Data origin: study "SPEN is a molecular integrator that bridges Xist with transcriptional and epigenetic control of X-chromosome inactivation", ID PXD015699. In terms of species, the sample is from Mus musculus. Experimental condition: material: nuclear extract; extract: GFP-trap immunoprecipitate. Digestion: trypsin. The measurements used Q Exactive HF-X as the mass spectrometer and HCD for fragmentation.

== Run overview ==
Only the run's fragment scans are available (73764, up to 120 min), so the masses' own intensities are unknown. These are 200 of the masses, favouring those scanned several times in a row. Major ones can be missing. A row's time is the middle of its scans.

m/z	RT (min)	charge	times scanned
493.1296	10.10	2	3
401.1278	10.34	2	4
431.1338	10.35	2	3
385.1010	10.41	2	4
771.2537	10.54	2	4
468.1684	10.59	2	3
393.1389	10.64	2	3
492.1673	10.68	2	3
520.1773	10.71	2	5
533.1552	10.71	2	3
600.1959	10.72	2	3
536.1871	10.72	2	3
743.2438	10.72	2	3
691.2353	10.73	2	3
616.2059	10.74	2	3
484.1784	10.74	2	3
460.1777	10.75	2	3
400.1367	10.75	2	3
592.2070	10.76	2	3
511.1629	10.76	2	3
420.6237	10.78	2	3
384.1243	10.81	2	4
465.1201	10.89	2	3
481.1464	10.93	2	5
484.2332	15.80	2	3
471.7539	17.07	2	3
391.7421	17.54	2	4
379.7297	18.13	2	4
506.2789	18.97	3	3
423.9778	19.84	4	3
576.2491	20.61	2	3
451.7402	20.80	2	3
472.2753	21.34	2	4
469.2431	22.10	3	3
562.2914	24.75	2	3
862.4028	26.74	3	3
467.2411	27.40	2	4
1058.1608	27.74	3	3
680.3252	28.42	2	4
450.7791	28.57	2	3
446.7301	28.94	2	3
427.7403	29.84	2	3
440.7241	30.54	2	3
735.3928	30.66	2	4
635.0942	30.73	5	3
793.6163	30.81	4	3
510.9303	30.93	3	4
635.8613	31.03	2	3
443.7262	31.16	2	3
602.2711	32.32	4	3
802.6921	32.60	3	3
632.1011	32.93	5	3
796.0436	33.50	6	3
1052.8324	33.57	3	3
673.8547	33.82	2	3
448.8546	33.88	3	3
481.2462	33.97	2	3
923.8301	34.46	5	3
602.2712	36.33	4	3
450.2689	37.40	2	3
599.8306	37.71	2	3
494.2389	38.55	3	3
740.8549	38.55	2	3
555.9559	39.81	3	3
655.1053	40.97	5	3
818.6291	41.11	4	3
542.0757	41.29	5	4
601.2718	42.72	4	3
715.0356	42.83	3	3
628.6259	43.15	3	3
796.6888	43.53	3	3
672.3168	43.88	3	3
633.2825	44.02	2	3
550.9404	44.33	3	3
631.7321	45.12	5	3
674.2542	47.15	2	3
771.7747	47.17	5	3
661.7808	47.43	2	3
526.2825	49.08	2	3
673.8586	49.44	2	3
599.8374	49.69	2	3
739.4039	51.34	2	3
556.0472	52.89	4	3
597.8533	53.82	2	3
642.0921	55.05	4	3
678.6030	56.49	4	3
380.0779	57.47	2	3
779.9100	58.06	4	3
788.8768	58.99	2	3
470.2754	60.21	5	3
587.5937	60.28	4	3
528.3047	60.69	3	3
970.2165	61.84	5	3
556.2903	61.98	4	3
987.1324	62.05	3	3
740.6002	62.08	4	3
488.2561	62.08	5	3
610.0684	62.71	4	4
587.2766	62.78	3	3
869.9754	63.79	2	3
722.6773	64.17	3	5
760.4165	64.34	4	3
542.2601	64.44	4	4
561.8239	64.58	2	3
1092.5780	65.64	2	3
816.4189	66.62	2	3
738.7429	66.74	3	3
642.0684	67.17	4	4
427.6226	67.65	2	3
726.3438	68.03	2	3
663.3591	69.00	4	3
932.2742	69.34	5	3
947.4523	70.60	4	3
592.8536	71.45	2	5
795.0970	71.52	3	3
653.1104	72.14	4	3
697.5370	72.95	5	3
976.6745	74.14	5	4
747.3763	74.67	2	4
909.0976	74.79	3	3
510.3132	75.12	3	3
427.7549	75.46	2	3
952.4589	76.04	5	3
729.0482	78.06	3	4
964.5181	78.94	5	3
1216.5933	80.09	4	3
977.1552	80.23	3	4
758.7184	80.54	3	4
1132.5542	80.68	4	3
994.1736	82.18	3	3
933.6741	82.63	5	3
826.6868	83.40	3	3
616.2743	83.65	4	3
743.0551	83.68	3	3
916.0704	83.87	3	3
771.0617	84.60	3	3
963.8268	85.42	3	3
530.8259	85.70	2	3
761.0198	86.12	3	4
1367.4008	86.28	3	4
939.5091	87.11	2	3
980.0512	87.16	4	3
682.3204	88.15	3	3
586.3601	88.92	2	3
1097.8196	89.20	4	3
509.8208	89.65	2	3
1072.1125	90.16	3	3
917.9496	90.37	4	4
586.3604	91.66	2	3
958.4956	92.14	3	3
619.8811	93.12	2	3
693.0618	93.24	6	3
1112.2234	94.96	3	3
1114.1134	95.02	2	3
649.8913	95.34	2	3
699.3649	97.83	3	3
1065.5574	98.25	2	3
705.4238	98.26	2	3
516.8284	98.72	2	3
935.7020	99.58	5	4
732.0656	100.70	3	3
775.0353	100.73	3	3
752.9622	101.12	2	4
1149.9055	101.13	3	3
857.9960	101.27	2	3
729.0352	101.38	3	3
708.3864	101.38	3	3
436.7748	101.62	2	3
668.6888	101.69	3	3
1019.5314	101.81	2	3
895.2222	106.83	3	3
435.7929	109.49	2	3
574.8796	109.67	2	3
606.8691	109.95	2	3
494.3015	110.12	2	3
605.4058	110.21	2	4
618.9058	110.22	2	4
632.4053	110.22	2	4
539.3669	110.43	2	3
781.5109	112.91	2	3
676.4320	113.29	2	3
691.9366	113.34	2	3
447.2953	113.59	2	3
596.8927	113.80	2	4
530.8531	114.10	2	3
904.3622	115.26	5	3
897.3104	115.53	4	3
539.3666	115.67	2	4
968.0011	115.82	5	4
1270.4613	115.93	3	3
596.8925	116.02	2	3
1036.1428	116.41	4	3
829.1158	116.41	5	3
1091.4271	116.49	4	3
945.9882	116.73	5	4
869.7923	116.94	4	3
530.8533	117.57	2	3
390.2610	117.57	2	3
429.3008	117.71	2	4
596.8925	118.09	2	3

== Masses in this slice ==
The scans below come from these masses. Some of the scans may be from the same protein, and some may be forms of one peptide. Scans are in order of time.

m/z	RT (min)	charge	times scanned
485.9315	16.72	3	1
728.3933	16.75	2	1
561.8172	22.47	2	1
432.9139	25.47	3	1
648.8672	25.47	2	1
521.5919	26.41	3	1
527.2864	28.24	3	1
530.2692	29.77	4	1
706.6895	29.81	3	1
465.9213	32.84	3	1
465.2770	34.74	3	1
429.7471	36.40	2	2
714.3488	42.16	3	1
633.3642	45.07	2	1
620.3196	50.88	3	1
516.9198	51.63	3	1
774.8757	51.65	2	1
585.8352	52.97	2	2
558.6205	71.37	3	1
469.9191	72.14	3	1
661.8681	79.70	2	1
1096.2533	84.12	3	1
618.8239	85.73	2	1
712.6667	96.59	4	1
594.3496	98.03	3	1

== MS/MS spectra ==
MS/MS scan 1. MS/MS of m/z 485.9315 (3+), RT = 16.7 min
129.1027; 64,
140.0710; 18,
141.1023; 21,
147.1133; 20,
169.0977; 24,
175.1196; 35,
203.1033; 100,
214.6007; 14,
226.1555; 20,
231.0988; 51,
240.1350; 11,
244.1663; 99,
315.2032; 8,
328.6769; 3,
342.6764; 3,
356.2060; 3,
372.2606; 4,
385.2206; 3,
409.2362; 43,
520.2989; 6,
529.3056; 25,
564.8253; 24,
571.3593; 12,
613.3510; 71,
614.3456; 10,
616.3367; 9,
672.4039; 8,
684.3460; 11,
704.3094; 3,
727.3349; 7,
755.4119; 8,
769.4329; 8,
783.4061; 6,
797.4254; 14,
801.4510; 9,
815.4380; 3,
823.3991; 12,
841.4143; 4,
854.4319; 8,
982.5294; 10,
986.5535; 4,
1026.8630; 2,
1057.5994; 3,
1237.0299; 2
Leading candidate: TEPAAGKETGAAKPK - firm
Interpreted peaks:
* 129.1027 = y(1)-H2O
* 141.1023 = int PA-CO
* 147.1133 = y(1)
* 169.0977 = int PA
* 203.1033 = a(2)
* 226.1555 = y(2)-H2O
* 231.0988 = b(2)
* 240.1350 = int PAA
* 244.1663 = y(2)
* 372.2606 = y(3)
* 409.2362 = y(13)(3+)
* 520.2989 = y(11)-H2O(2+)
* 529.3056 = y(11)(2+)
* 564.8253 = y(12)(2+)
* 571.3593 = y(6)
* 613.3510 = y(13)(2+)
* 672.4039 = y(7)
* 801.4510 = y(8)
* 1057.5994 = y(11)

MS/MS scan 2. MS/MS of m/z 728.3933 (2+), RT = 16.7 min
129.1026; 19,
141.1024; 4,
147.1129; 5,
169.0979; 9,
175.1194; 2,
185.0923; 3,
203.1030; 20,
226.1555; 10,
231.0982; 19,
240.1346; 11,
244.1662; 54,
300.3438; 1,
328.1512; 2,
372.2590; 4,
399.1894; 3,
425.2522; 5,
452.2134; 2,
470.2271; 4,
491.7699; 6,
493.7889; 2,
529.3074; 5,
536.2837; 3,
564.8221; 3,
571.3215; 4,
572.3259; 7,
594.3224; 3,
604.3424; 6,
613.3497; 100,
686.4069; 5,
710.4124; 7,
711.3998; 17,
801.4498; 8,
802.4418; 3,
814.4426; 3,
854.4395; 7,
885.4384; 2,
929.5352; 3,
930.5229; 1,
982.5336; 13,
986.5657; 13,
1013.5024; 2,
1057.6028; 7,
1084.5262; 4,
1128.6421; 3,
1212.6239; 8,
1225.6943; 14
Same neutral mass as scan 1, in a different charge state and at about the same time. Shared peaks include that scan's y(1), y(2), y(3), y(8), y(11), y(11)(2+), y(12)(2+) and y(13)(2+).
Leading candidate: TEPAAGKETGAAKPK - firm
Interpreted peaks:
* 129.1026 = y(1)-H2O
* 141.1024 = int PA-CO
* 147.1129 = y(1)
* 169.0979 = int PA
* 203.1030 = a(2)
* 226.1555 = y(2)-H2O
* 231.0982 = b(2)
* 240.1346 = int PAA
* 244.1662 = y(2)
* 328.1512 = b(3)
* 372.2590 = y(3)
* 399.1894 = b(4)
* 425.2522 = int PAAGK
* 452.2134 = b(5)-H2O
* 470.2271 = b(5)
* 493.7889 = y(10)(2+)
* 529.3074 = y(11)(2+)
* 564.8221 = y(12)(2+)
* 604.3424 = y(13)-H2O(2+)
* 613.3497 = y(13)(2+)
* 801.4498 = y(8)
* 885.4384 = b(9)
* 929.5352 = y(9)
* 986.5657 = y(10)
* 1013.5024 = b(11)
* 1057.6028 = y(11)
* 1084.5262 = b(12)
* 1128.6421 = y(12)
* 1212.6239 = b(13)
* 1225.6943 = y(13)

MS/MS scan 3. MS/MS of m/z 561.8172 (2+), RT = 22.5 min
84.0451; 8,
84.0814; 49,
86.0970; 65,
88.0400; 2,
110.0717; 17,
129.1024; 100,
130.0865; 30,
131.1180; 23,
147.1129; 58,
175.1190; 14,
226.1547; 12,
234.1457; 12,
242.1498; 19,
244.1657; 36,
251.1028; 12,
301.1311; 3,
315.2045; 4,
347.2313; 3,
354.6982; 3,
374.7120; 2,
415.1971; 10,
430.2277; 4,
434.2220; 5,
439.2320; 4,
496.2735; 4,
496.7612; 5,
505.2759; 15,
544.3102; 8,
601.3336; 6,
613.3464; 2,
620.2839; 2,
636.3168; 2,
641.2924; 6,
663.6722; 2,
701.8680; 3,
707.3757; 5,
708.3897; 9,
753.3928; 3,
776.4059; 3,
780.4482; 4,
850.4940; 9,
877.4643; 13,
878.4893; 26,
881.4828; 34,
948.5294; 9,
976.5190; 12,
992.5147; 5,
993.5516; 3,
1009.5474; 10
Leading candidate: IQTNRYTVK - firm
Interpreted peaks:
* 84.0451 = imm Q-NH3
* 84.0814 = imm K-NH3
* 86.0970 = imm L/I
* 129.1024 = y(1)-H2O
* 130.0865 = y(1)-NH3
* 147.1129 = y(1)
* 242.1498 = b(2)
* 315.2045 = a(3)
* 347.2313 = y(3)
* 430.2277 = b(7)-H2O(2+)
* 439.2320 = b(7)(2+)
* 496.2735 = y(8)-H2O(2+)
* 496.7612 = y(8)-NH3(2+)
* 505.2759 = y(8)(2+)
* 613.3464 = b(5)
* 776.4059 = b(6)
* 780.4482 = y(6)
* 877.4643 = b(7)
* 881.4828 = y(7)
* 948.5294 = a(8)
* 976.5190 = b(8)
* 992.5147 = y(8)-NH3
* 1009.5474 = y(8)

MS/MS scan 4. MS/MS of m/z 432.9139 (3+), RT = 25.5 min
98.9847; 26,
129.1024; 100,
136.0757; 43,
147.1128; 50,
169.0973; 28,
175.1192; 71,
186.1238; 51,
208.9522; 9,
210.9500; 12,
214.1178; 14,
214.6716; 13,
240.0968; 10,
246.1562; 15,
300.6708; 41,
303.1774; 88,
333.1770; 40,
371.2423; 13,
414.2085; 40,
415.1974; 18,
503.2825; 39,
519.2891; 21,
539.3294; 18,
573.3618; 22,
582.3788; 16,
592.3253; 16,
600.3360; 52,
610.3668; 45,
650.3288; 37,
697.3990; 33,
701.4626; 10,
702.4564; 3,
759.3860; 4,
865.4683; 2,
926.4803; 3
Leading candidate: LTRPAASPAVGEK - firm
Interpreted peaks:
* 129.1024 = y(1)-H2O
* 147.1128 = y(1)
* 186.1238 = b(3)(2+)
* 300.6708 = y(6)(2+)
* 333.1770 = y(3)
* 371.2423 = b(3)
* 503.2825 = y(5)
* 539.3294 = b(5)
* 592.3253 = y(12)(2+)
* 600.3360 = y(6)
* 610.3668 = b(6)
* 697.3990 = b(7)

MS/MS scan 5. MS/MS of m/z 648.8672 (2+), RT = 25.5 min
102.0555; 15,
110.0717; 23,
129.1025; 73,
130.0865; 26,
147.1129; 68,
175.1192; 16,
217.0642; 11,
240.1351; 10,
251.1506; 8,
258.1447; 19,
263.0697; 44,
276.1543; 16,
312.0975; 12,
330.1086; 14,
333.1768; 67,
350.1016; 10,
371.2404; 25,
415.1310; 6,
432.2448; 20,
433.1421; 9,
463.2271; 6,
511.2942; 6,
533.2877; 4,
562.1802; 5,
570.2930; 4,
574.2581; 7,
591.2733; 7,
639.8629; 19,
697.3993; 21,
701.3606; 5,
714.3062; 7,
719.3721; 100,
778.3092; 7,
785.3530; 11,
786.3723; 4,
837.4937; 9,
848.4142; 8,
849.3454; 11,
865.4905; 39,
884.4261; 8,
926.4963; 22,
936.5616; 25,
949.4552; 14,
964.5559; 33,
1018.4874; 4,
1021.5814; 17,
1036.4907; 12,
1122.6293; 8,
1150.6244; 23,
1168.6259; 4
Same neutral mass as scan 4, at another charge and at about the same time. Recurring here: that scan's b(3), b(7), y(1) and y(3).
Leading candidate: LTRPAASPAVGEK - firm
Interpreted peaks:
* 102.0555 = imm E
* 129.1025 = y(1)-H2O
* 130.0865 = y(1)-NH3
* 147.1129 = y(1)
* 240.1351 = int PAA
* 258.1447 = y(2)-H2O
* 276.1543 = y(2)
* 333.1768 = y(3)
* 371.2404 = b(3)
* 432.2448 = y(4)
* 511.2942 = b(11)(2+)
* 533.2877 = y(11)-NH3(2+)
* 639.8629 = precursor-H2O(2+)
* 697.3993 = b(7)
* 837.4937 = a(9)
* 865.4905 = b(9)
* 926.4963 = y(10)
* 936.5616 = a(10)
* 964.5559 = b(10)
* 1021.5814 = b(11)
* 1122.6293 = a(12)
* 1150.6244 = b(12)
Probable second peptide in the scan: M[Oxidation]DSTEPPYSQK/2 at m/z 649.78, with b(2) 263.0697, b(3) 350.1016, y(6) 719.3721, y(7) 848.4142, y(9) 1036.4907

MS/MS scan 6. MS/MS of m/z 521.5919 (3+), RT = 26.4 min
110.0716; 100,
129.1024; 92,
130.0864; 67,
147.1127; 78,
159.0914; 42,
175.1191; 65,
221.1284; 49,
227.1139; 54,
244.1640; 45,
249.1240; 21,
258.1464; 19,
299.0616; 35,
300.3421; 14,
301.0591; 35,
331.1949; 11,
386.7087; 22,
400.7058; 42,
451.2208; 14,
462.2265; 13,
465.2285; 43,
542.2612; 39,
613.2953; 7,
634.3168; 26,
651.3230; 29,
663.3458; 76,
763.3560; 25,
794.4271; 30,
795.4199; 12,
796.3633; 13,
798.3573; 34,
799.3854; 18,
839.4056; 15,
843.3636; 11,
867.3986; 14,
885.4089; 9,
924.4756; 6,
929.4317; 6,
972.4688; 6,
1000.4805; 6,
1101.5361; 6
Leading candidate: IRTYEHEATWEK - firm
Interpreted peaks:
* 110.0716 = imm H
* 129.1024 = y(1)-H2O
* 130.0864 = y(1)-NH3
* 147.1127 = y(1)
* 159.0914 = imm W
* 258.1464 = y(2)-H2O
* 400.7058 = b(6)(2+)
* 462.2265 = y(3)
* 465.2285 = b(7)(2+)
* 542.2612 = b(9)-H2O(2+)
* 634.3168 = y(5)
* 663.3458 = b(5)
* 763.3560 = y(6)
* 929.4317 = b(7)
* 1000.4805 = b(8)
* 1101.5361 = b(9)

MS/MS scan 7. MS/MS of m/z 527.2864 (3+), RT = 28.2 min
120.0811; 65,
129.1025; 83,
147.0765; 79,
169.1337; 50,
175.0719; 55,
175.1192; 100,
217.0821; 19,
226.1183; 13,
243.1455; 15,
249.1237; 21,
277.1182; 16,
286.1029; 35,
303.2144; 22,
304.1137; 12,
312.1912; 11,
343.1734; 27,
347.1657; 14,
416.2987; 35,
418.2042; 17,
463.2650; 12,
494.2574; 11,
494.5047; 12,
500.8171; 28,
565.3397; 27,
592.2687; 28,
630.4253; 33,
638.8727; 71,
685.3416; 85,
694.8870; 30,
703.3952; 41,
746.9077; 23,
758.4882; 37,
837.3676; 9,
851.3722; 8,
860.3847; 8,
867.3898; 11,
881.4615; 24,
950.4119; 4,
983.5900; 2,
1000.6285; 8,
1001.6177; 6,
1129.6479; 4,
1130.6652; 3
Leading candidate: SSEFENKQTLLKR - firm
Interpreted peaks:
* 120.0811 = imm F
* 147.0765 = a(2)
* 175.0719 = b(2)
* 175.1192 = y(1)
* 217.0821 = int SE
* 243.1455 = int NK
* 249.1237 = int EF-CO
* 277.1182 = int EF
* 286.1029 = b(3)-H2O
* 303.2144 = y(2)
* 304.1137 = b(3)
* 416.2987 = y(3)
* 500.8171 = y(8)(2+)
* 565.3397 = y(9)(2+)
* 630.4253 = y(5)
* 638.8727 = y(10)(2+)
* 694.8870 = y(11)-NH3(2+)
* 703.3952 = y(11)(2+)
* 746.9077 = y(12)(2+)
* 758.4882 = y(6)
* 950.4119 = b(8)
* 983.5900 = y(8)-NH3
* 1000.6285 = y(8)

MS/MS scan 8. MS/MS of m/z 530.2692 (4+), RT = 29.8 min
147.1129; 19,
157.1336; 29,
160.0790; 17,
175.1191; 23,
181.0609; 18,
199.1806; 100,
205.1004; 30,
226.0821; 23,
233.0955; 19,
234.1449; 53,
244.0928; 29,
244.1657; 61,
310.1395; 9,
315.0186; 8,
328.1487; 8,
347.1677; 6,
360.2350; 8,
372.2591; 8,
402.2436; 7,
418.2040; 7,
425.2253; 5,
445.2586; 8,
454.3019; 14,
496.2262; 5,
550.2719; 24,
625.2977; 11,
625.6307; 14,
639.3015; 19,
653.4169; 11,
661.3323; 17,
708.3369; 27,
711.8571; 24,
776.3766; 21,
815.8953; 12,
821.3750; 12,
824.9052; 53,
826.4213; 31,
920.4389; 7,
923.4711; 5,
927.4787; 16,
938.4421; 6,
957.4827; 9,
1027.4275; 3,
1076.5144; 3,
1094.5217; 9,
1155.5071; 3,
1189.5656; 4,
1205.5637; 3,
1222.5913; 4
Leading candidate: LIQDPETVQHLDRHSDSK - firm
Interpreted peaks:
* 147.1129 = y(1)
* 199.1806 = a(2)
* 234.1449 = y(2)
* 244.0928 = int QD
* 310.1395 = int PET-H2O
* 328.1487 = int PET
* 496.2262 = int DRHS
* 550.2719 = y(14)(3+)
* 661.3323 = y(11)(2+)
* 711.8571 = y(12)(2+)
* 776.3766 = y(13)(2+)
* 815.8953 = y(14)-H2O(2+)
* 824.9052 = y(14)(2+)
* 957.4827 = y(8)
* 1076.5144 = y(9)-H2O
* 1205.5637 = y(10)-NH3
* 1222.5913 = y(10)

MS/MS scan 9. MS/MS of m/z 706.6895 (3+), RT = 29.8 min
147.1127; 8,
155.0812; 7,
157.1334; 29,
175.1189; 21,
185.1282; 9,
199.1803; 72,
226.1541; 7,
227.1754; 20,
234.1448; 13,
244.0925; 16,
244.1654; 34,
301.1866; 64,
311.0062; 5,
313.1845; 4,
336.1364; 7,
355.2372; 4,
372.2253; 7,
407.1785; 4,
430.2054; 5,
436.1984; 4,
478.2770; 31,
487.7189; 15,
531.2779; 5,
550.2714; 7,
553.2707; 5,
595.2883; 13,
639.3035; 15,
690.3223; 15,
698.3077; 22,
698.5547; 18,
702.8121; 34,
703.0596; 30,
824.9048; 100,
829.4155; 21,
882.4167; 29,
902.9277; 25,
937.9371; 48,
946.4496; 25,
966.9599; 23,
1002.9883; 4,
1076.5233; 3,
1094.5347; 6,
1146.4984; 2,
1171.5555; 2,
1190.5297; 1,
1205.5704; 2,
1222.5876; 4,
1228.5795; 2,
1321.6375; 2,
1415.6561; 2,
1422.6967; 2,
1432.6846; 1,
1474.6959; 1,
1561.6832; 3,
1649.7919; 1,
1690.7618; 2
Same neutral mass as scan 8, in a different charge state and at about the same time. Recurring here: that scan's y(1), y(2), y(10) and y(14)(2+).
Leading candidate: LIQDPETVQHLDRHSDSK - firm
Interpreted peaks:
* 147.1127 = y(1)
* 199.1803 = a(2)
* 227.1754 = b(2)
* 234.1448 = y(2)
* 244.0925 = int QD
* 355.2372 = b(3)
* 436.1984 = y(4)
* 478.2770 = int VQHL
* 824.9048 = y(14)(2+)
* 882.4167 = y(15)(2+)
* 937.9371 = y(16)-NH3(2+)
* 946.4496 = y(16)(2+)
* 1002.9883 = y(17)(2+)
* 1076.5233 = y(9)-H2O
* 1094.5347 = y(9)
* 1205.5704 = y(10)-NH3
* 1222.5876 = y(10)
* 1422.6967 = y(12)

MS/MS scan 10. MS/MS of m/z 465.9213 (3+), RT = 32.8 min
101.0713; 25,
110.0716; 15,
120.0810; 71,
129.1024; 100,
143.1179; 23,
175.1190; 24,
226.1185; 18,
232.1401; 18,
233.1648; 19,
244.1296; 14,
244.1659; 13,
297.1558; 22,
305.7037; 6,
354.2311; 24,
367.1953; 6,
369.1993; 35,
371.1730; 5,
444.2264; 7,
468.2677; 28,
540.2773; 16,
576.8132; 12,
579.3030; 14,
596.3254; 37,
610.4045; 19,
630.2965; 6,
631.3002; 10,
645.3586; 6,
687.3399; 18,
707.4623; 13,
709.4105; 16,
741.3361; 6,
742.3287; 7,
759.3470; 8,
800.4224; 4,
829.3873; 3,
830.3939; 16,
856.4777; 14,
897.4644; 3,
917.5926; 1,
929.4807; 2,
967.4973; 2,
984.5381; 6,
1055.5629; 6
Leading candidate: KDPAQFLQVHGR - firm
Interpreted peaks:
* 101.0713 = imm Q
* 110.0716 = imm H
* 120.0810 = imm F
* 175.1190 = y(1)
* 226.1185 = b(2)-H2O
* 232.1401 = y(2)
* 244.1296 = b(2)
* 297.1558 = int PAQ
* 369.1993 = y(3)
* 444.2264 = int PAQF
* 468.2677 = y(4)
* 540.2773 = b(5)
* 576.8132 = y(10)(2+)
* 579.3030 = y(5)-NH3
* 596.3254 = y(5)
* 687.3399 = b(6)
* 709.4105 = y(6)
* 800.4224 = b(7)
* 856.4777 = y(7)
* 984.5381 = y(8)

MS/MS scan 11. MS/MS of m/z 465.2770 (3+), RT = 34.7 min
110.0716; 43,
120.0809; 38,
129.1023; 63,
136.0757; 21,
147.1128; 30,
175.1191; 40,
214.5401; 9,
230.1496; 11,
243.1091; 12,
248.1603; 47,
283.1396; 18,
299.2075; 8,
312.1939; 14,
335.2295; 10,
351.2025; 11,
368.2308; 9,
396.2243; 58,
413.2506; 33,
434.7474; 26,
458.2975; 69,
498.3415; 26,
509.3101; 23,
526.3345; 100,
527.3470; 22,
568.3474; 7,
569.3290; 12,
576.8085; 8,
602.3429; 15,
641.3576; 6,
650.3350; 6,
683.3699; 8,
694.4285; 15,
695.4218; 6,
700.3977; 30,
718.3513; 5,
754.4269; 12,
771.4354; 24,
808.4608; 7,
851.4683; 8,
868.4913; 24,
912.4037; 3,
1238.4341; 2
Leading candidate: KGINIPANQPITK - firm
Interpreted peaks:
* 129.1023 = y(1)-H2O
* 147.1128 = y(1)
* 230.1496 = y(2)-H2O
* 243.1091 = int NQ
* 248.1603 = y(2)
* 283.1396 = int PAN
* 299.2075 = b(3)
* 312.1939 = b(6)(2+)
* 396.2243 = b(4)-NH3
* 413.2506 = b(4)
* 434.7474 = y(8)(2+)
* 458.2975 = y(4)
* 498.3415 = a(5)
* 509.3101 = b(5)-NH3
* 526.3345 = b(5)
* 568.3474 = y(5)-H2O
* 569.3290 = y(5)-NH3
* 683.3699 = y(6)-NH3
* 694.4285 = b(7)
* 700.3977 = y(6)
* 771.4354 = y(7)
* 808.4608 = b(8)
* 851.4683 = y(8)-NH3
* 868.4913 = y(8)

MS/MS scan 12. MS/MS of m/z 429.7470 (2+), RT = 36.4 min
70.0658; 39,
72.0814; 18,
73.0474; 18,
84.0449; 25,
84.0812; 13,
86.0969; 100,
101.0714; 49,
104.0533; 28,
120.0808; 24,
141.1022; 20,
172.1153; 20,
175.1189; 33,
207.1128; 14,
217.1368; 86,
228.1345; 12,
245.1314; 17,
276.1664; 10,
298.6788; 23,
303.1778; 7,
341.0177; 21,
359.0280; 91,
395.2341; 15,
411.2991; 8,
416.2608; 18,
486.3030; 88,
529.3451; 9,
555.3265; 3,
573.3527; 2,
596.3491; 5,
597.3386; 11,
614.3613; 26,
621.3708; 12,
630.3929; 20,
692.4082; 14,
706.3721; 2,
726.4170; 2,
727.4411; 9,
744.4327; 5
Leading candidate: MLQPLTR - firm
Interpreted peaks:
* 70.0658 = imm P
* 84.0449 = imm Q-NH3
* 86.0969 = imm L/I
* 101.0714 = imm Q
* 104.0533 = imm M
* 175.1189 = y(1)
* 217.1368 = a(2)
* 245.1314 = b(2)
* 276.1664 = y(2)
* 298.6788 = y(5)-H2O(2+)
* 486.3030 = y(4)
* 596.3491 = y(5)-H2O
* 597.3386 = y(5)-NH3
* 614.3613 = y(5)
* 727.4411 = y(6)
Probable second peptide in the scan: LNTLLQR/2 at m/z 429.26, with b(2) 228.1345, y(2) 303.1778, y(3) 416.2608, y(4) 529.3451, y(5) 630.3929, y(6) 744.4327

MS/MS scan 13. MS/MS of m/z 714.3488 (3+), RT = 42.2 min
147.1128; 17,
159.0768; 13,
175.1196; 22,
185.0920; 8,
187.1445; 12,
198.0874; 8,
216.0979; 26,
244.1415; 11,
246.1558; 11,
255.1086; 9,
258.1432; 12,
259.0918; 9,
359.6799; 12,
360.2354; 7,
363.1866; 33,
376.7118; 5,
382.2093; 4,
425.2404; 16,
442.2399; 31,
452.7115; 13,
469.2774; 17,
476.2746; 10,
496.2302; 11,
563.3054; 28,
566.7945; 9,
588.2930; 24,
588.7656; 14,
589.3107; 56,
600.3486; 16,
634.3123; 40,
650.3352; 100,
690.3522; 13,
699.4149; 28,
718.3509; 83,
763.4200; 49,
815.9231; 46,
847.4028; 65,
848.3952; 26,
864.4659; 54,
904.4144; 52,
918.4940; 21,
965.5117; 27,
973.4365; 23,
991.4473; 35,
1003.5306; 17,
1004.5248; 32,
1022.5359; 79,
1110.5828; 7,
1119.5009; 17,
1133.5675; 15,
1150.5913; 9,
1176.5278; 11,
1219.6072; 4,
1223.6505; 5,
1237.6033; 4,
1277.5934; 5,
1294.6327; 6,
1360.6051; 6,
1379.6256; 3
Leading candidate: RSPTFEEGSQGTTISSLSEK - firm
Interpreted peaks:
* 147.1128 = y(1)
* 159.0768 = int GT
* 185.0920 = int SP
* 198.0874 = int SQ-H2O
* 216.0979 = int SQ
* 244.1415 = b(2)
* 258.1432 = y(2)-H2O
* 259.0918 = int EE
* 359.6799 = b(6)(2+)
* 363.1866 = y(3)
* 382.2093 = y(7)(2+)
* 442.2399 = b(4)
* 452.7115 = b(8)(2+)
* 476.2746 = y(4)
* 496.2302 = b(9)(2+)
* 563.3054 = y(5)
* 566.7945 = y(11)-H2O(2+)
* 588.7656 = b(11)(2+)
* 589.3107 = b(5)
* 650.3352 = y(6)
* 690.3522 = a(6)
* 718.3509 = b(6)
* 763.4200 = y(7)
* 847.4028 = b(7)
* 864.4659 = y(8)
* 904.4144 = b(8)
* 965.5117 = y(9)
* 973.4365 = b(9)-H2O
* 991.4473 = b(9)
* 1004.5248 = y(10)-H2O
* 1022.5359 = y(10)
* 1119.5009 = b(10)
* 1133.5675 = y(11)-NH3
* 1150.5913 = y(11)
* 1176.5278 = b(11)
* 1219.6072 = y(12)-H2O
* 1277.5934 = b(12)
* 1294.6327 = y(13)
* 1360.6051 = b(13)-H2O

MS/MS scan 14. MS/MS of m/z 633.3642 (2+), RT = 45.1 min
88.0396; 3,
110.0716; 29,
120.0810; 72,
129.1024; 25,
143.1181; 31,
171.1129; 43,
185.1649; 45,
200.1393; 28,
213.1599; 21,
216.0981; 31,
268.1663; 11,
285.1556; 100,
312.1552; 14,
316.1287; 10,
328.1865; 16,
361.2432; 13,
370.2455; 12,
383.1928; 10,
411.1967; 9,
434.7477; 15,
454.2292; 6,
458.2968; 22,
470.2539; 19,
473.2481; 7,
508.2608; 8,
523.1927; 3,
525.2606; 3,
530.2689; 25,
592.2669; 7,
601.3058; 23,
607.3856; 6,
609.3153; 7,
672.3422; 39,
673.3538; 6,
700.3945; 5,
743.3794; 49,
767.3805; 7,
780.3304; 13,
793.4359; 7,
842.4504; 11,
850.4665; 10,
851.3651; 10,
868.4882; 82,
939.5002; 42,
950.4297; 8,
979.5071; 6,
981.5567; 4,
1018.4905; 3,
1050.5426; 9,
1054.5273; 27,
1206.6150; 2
Against scan 11, the neutral mass is about 128.10 Da lighter. Recurring here: scan 11's y(4), y(6), y(8) and y(8)(2+). Moved by the same mass: scan 11's b(3) to 171.1129 (b(2) here), b(4) to 285.1556 (b(3) here).
Leading candidate: GINIPANQPITK - firm
Interpreted peaks:
* 129.1024 = y(1)-H2O
* 143.1181 = a(2)
* 171.1129 = b(2)
* 285.1556 = b(3)
* 361.2432 = y(3)
* 411.1967 = int PANQ
* 434.7477 = y(8)(2+)
* 458.2968 = y(4)
* 700.3945 = y(6)
* 868.4882 = y(8)
Probable second peptide in the scan: LVDPVAAAGGPGSR/2 at m/z 633.84, with b(2) 213.1599, b(3) 328.1865, y(5) 473.2481, y(6) 530.2689, y(7) 601.3058, y(8) 672.3422, y(9) 743.3794, y(10) 842.4504, y(11) 939.5002, y(12) 1054.5273

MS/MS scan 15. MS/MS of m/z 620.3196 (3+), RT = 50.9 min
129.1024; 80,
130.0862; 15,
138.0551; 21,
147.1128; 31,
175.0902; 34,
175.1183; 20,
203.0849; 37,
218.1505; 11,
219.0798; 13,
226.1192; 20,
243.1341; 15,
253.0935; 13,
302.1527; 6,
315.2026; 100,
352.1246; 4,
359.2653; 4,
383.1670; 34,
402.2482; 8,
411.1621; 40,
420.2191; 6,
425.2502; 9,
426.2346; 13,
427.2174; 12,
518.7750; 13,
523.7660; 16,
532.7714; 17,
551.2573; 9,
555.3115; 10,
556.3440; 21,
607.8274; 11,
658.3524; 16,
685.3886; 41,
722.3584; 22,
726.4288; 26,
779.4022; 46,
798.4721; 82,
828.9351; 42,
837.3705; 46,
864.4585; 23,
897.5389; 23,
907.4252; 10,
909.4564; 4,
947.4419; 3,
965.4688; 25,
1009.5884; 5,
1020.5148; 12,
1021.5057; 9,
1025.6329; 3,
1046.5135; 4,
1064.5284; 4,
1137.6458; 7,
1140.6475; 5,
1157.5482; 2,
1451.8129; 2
Leading candidate: MAVNQTGEREVLEAVGR - good
Interpreted peaks:
* 175.0902 = a(2)
* 175.1183 = y(1)
* 203.0849 = b(2)
* 302.1527 = b(3)
* 402.2482 = y(4)
* 607.8274 = y(11)(2+)
* 658.3524 = y(12)(2+)
* 779.4022 = y(14)(2+)
* 828.9351 = y(15)(2+)
* 864.4585 = y(16)(2+)
Probable second peptide in the scan: AM[Oxidation]LDQLMGTSR/2 at m/z 619.80, with b(2) 219.0798, y(4) 420.2191, y(5) 551.2573, y(8) 907.4252, y(9) 1020.5148

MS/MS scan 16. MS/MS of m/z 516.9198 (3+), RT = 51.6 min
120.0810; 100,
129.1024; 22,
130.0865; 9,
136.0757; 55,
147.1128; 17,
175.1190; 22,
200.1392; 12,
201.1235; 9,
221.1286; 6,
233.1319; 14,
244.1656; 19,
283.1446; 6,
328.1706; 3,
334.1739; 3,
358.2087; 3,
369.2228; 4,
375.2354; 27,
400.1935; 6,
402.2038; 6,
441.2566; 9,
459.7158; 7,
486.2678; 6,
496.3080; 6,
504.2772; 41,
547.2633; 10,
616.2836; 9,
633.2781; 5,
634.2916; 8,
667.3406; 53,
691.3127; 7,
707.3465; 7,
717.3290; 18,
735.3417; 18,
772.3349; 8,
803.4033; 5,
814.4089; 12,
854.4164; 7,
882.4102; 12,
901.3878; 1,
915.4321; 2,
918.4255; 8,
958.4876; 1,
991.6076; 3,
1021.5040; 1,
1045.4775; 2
Leading candidate: NREFSTFYESLR - firm
Interpreted peaks:
* 120.0810 = imm F
* 136.0757 = imm Y
* 175.1190 = y(1)
* 201.1235 = int SL
* 334.1739 = y(5)(2+)
* 358.2087 = y(3)-NH3
* 375.2354 = y(3)
* 400.1935 = b(3)
* 486.2678 = y(4)-H2O
* 504.2772 = y(4)
* 547.2633 = b(4)
* 616.2836 = b(5)-H2O
* 634.2916 = b(5)
* 667.3406 = y(5)
* 707.3465 = a(6)
* 717.3290 = b(6)-H2O
* 735.3417 = b(6)
* 814.4089 = y(6)
* 854.4164 = a(7)
* 882.4102 = b(7)
* 1045.4775 = b(8)

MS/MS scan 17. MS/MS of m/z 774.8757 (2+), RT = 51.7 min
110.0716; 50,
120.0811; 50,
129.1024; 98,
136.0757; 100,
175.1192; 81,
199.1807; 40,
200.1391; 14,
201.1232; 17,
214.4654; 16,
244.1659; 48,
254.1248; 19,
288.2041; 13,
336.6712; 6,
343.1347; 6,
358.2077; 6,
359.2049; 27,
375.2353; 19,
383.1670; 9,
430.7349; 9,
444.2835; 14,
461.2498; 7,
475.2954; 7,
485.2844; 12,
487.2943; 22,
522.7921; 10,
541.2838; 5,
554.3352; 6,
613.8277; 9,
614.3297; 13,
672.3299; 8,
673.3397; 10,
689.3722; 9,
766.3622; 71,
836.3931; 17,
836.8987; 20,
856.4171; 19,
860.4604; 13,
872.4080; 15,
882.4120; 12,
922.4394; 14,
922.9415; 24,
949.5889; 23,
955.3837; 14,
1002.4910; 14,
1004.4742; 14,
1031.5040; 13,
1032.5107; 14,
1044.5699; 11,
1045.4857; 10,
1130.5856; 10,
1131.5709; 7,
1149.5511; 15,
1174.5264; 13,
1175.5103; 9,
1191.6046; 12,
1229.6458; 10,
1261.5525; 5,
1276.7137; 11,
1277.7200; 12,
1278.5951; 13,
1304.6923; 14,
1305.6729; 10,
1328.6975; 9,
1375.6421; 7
The same neutral mass as scan 16, at another charge and at about the same time. The peaks in common include that scan's b(7), b(8), y(1) and y(3).
Leading candidate: NREFSTFYESLR - firm
Interpreted peaks:
* 120.0811 = imm F
* 136.0757 = imm Y
* 175.1192 = y(1)
* 254.1248 = b(2)-NH3
* 288.2041 = y(2)
* 358.2077 = y(3)-NH3
* 375.2353 = y(3)
* 383.1670 = b(3)-NH3
* 766.3622 = precursor-NH3(2+)
* 882.4120 = b(7)
* 1002.4910 = y(8)
* 1045.4857 = b(8)
* 1149.5511 = y(9)
* 1174.5264 = b(9)
* 1261.5525 = b(10)
* 1278.5951 = y(10)

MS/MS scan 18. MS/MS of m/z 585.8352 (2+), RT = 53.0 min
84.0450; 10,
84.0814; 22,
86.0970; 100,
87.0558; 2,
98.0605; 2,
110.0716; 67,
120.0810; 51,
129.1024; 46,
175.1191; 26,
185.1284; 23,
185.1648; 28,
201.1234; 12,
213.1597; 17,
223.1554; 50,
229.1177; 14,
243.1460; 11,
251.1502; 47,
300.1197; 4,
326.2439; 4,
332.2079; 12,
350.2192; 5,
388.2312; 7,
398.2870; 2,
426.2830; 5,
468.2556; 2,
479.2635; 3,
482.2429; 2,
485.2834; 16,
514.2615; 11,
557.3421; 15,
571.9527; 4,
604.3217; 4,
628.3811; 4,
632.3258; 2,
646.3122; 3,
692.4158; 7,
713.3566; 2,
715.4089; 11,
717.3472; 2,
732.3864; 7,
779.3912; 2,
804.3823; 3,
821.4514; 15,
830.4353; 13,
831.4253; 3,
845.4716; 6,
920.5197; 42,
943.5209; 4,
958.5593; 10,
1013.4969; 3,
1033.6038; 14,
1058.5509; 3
Leading candidate: HLVEFSVLAR - firm
Interpreted peaks:
* 84.0450 = imm E-H2O
* 86.0970 = imm L/I
* 110.0716 = imm H
* 120.0810 = imm F
* 175.1191 = y(1)
* 185.1284 = int LA
* 185.1648 = int LV-CO
* 201.1234 = int VE-CO
* 213.1597 = int LV
* 223.1554 = a(2)
* 229.1177 = int VE
* 251.1502 = b(2)
* 332.2079 = b(3)-H2O
* 350.2192 = b(3)
* 479.2635 = b(4)
* 692.4158 = y(6)
* 713.3566 = b(6)
* 821.4514 = y(7)
* 920.5197 = y(8)
* 1033.6038 = y(9)

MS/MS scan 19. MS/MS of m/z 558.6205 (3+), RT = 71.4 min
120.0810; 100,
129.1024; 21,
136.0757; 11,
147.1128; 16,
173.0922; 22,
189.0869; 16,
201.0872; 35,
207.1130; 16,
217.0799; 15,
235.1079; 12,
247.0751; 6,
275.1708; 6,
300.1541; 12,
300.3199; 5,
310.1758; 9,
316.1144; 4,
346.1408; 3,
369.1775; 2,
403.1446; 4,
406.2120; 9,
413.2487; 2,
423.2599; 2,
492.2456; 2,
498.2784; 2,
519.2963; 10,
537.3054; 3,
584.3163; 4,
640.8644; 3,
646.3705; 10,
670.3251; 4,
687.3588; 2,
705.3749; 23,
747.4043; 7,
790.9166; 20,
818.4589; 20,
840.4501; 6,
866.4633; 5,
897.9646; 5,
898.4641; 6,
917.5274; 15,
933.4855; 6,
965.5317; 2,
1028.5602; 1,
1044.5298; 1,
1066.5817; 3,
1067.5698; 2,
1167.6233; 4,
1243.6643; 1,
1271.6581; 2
Leading candidate: MDFLTTVKEYAVEK - firm
Interpreted peaks:
* 120.0810 = imm F
* 129.1024 = y(1)-H2O
* 136.0757 = imm Y
* 147.1128 = y(1)
* 247.0751 = b(2)
* 492.2456 = int KEYA
* 584.3163 = y(10)(2+)
* 640.8644 = y(11)(2+)
* 866.4633 = y(7)
* 965.5317 = y(8)
* 1066.5817 = y(9)
* 1167.6233 = y(10)
Probable second peptide in the scan: AEVLWLMGAK/2 at m/z 559.31, with b(2) 201.0872, y(3) 275.1708, b(3) 300.1541, y(4) 406.2120, y(5) 519.2963, y(6) 705.3749, y(7) 818.4589, y(8) 917.5274

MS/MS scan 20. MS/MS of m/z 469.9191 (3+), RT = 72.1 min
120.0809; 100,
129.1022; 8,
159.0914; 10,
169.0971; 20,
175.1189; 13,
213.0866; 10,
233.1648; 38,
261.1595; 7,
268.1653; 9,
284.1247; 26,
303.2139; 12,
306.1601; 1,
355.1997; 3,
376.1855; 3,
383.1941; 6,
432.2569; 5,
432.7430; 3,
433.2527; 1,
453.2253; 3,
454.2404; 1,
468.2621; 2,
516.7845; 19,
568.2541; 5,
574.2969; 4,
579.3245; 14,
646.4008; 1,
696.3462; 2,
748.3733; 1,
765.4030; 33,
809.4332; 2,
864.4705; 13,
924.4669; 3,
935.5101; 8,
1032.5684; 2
Leading candidate: FLDPAVWFEKR - firm
Interpreted peaks:
* 120.0809 = imm F
* 159.0914 = imm W
* 169.0971 = int PA
* 175.1189 = y(1)
* 213.0866 = int DP
* 233.1648 = a(2)
* 261.1595 = b(2)
* 268.1653 = int PAV
* 284.1247 = int DPA
* 303.2139 = y(2)
* 376.1855 = b(3)
* 383.1941 = int DPAV
* 432.2569 = y(3)
* 432.7430 = y(6)(2+)
* 468.2621 = y(7)(2+)
* 516.7845 = y(8)(2+)
* 574.2969 = y(9)(2+)
* 579.3245 = y(4)
* 748.3733 = y(5)-NH3
* 765.4030 = y(5)
* 864.4705 = y(6)
* 935.5101 = y(7)
* 1032.5684 = y(8)

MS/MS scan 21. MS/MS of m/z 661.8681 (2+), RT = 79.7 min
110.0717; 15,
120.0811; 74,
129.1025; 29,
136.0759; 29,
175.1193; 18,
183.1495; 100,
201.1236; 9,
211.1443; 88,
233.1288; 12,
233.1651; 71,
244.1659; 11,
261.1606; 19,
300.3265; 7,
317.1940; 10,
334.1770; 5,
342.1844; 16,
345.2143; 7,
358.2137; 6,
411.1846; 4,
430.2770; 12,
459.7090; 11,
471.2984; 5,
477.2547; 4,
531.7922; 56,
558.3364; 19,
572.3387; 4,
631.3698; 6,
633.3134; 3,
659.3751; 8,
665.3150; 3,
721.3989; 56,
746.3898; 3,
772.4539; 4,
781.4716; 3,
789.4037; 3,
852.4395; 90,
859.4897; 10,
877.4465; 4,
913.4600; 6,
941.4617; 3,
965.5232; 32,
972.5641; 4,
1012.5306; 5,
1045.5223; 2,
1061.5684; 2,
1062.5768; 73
Leading candidate: FLPLMYQLAAR - firm
Interpreted peaks:
* 120.0811 = imm F
* 136.0759 = imm Y
* 175.1193 = y(1)
* 183.1495 = int LP-CO
* 211.1443 = int LP
* 233.1651 = a(2)
* 261.1606 = b(2)
* 317.1940 = y(3)
* 342.1844 = int PLM
* 358.2137 = b(3)
* 430.2770 = y(4)
* 471.2984 = b(4)
* 531.7922 = y(9)(2+)
* 558.3364 = y(5)
* 721.3989 = y(6)
* 746.3898 = int PLMYQL
* 852.4395 = y(7)
* 965.5232 = y(8)
* 1062.5768 = y(9)

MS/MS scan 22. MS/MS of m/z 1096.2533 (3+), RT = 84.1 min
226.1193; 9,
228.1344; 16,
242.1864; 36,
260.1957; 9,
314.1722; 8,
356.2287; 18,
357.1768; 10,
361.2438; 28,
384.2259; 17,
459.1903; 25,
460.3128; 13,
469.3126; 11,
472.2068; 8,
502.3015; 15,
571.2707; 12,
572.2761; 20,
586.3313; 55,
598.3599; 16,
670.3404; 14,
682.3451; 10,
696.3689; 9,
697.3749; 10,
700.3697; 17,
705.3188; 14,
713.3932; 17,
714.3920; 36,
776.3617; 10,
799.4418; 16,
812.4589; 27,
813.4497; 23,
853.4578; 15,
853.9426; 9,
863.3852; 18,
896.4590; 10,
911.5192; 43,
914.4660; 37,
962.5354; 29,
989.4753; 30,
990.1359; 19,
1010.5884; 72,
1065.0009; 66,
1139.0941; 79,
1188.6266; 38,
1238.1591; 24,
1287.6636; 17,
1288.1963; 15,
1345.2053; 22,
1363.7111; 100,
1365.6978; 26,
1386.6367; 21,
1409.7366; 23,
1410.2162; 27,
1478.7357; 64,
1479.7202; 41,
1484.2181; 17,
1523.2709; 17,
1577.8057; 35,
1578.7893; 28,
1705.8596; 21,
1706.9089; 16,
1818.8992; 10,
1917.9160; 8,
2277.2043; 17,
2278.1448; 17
Leading candidate: LKNLEDVVVPTMEIKVDPTGEYENLVTIK - firm
Interpreted peaks:
* 228.1344 = int NL
* 242.1864 = b(2)
* 260.1957 = y(2)
* 314.1722 = int DVV
* 356.2287 = b(3)
* 357.1768 = int NLE
* 361.2438 = y(3)
* 459.1903 = int PTME
* 460.3128 = y(4)
* 469.3126 = b(4)
* 472.2068 = int NLED
* 572.2761 = int PTMEI
* 598.3599 = b(5)
* 700.3697 = int PTMEIK
* 713.3932 = b(6)
* 812.4589 = b(7)
* 853.4578 = y(15)(2+)
* 911.5192 = b(8)
* 962.5354 = b(17)(2+)
* 1010.5884 = b(9)
* 1139.0941 = y(20)(2+)
* 1188.6266 = y(21)(2+)
* 1238.1591 = y(22)(2+)
* 1345.2053 = y(24)(2+)
* 1363.7111 = y(12)
* 1409.7366 = y(25)(2+)
* 1478.7357 = y(13)
* 1523.2709 = y(27)(2+)
* 1577.8057 = y(14)
* 2277.2043 = y(20)

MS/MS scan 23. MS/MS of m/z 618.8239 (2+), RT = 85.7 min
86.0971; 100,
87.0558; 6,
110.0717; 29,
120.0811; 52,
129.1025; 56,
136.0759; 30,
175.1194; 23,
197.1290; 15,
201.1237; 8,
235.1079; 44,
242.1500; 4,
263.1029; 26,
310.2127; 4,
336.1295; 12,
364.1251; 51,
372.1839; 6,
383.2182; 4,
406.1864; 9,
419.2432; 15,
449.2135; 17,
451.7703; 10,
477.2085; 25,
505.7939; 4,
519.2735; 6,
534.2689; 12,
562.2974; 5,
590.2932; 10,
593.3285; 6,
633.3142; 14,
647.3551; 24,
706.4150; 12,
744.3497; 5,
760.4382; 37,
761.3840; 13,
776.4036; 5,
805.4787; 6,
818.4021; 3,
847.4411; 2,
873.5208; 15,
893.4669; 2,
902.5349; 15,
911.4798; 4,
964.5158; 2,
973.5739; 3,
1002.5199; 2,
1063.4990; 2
Leading candidate: [Gln->pyro-Glu]-QDHLLLDMLR - firm
Interpreted peaks:
* 86.0971 = imm L/I
* 110.0717 = imm H
* 175.1194 = y(1)
* 336.1295 = a(3)
* 364.1251 = b(3)
* 419.2432 = y(3)
* 449.2135 = a(4)
* 477.2085 = b(4)
* 505.7939 = y(8)(2+)
* 534.2689 = y(4)
* 562.2974 = a(5)
* 590.2932 = b(5)
* 647.3551 = y(5)
* 760.4382 = y(6)
* 818.4021 = b(7)
* 873.5208 = y(7)

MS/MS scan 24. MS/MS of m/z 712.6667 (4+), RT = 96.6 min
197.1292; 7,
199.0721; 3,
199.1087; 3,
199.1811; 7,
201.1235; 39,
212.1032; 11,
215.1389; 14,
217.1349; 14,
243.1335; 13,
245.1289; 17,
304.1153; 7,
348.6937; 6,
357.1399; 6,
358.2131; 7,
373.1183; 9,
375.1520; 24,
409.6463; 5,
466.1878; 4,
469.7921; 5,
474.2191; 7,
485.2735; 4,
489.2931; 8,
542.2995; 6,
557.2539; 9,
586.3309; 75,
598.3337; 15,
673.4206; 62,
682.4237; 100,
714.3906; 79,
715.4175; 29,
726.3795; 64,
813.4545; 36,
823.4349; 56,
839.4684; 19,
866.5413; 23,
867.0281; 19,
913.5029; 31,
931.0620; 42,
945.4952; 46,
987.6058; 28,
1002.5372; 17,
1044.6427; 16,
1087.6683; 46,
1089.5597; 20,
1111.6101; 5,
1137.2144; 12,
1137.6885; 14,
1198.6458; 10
Leading candidate: TVSSEAVSLLEEVITPRKDLPPLLLK - tentative
Interpreted peaks:
* 201.1235 = b(2)
* 557.2539 = b(6)-H2O
* 866.5413 = y(15)(2+)
* 931.0620 = y(16)(2+)
* 987.6058 = y(17)(2+)
* 1087.6683 = y(19)(2+)

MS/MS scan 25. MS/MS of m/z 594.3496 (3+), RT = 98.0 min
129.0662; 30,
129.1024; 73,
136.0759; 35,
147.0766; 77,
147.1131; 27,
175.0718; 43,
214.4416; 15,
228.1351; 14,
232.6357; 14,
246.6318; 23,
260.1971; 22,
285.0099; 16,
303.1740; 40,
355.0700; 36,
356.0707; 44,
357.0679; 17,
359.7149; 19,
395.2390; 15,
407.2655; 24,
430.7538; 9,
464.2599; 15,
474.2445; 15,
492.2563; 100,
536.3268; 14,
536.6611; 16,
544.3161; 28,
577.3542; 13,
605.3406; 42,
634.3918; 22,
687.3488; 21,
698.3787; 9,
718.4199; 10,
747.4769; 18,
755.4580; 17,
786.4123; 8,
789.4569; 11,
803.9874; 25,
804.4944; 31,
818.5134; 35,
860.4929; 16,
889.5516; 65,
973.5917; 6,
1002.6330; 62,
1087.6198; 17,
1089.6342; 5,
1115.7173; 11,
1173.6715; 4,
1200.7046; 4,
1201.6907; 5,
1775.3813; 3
Leading candidate: SSPGLSHILAALNIFLK - firm
Interpreted peaks:
* 129.1024 = y(1)-H2O
* 147.0766 = a(2)
* 147.1131 = y(1)
* 175.0718 = b(2)
* 260.1971 = y(2)
* 407.2655 = y(3)
* 492.2563 = int PGLSH
* 536.3268 = y(15)(3+)
* 536.6611 = y(15)(3+) isotope
* 605.3406 = int PGLSHI
* 634.3918 = y(5)
* 747.4769 = y(6)
* 755.4580 = y(14)(2+)
* 803.9874 = y(15)(2+)
* 804.4944 = y(15)(2+) isotope
* 818.5134 = y(7)
* 889.5516 = y(8)
* 1002.6330 = y(9)
* 1115.7173 = y(10)

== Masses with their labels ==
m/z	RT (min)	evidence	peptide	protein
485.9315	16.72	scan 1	TEPAAGKETGAAKPK	Clasrp
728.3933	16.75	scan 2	TEPAAGKETGAAKPK	Clasrp
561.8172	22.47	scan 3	IQTNRYTVK	Atm
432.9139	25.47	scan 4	LTRPAASPAVGEK	Clasrp
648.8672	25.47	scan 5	LTRPAASPAVGEK	Clasrp
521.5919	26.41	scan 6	IRTYEHEATWEK	Atm
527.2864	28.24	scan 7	SSEFENKQTLLKR	Atm
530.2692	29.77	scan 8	LIQDPETVQHLDRHSDSK	Atm
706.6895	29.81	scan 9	LIQDPETVQHLDRHSDSK	Atm
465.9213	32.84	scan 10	KDPAQFLQVHGR	Clasrp
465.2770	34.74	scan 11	KGINIPANQPITK	Atm
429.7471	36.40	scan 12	MLQPLTR	Atm
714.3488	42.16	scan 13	RSPTFEEGSQGTTISSLSEK	Atm
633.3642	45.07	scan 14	GINIPANQPITK	Atm
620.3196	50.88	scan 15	MAVNQTGEREVLEAVGR	Atm
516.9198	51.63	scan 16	NREFSTFYESLR	Atm
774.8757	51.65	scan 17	NREFSTFYESLR	Atm
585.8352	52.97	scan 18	HLVEFSVLAR	Atm
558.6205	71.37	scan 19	MDFLTTVKEYAVEK	Atm
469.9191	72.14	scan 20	FLDPAVWFEKR	Atm
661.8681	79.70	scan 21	FLPLMYQLAAR	Atm
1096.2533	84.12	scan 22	LKNLEDVVVPTMEIKVDPTGEYENLVTIK	Atm
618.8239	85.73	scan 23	[Gln->pyro-Glu]-QDHLLLDMLR	Atm
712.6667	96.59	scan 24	TVSSEAVSLLEEVITPRKDLPPLLLK (uncertain)	Nat10, if the peptide is right
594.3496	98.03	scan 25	SSPGLSHILAALNIFLK	Atm

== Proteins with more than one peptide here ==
- Scans 1, 2, 4, 5 and 10: 3 peptides of CLK4-associating serine/arginine rich protein (Clasrp, Q8CFC7). These scans cover residues 35-46, 535-547 and 551-565 of its 668 residues.
- Scans 3, 6, 7, 8, 9, 11, 12, 13, 14, 15, 16, 17, 18, 19, 20, 21, 22, 23 and 25: 17 peptides of Serine-protein kinase ATM (Atm, Q62388). These scans cover residues 33-50, 225-241, 659-672, 895-904, 1663-1679, 1979-1998, 2032-2050, 2143-2154, 2263-2272, 2417-2429, 2442-2450, 2526-2536, 2653-2694 and 2849-2859 of its 3066 residues.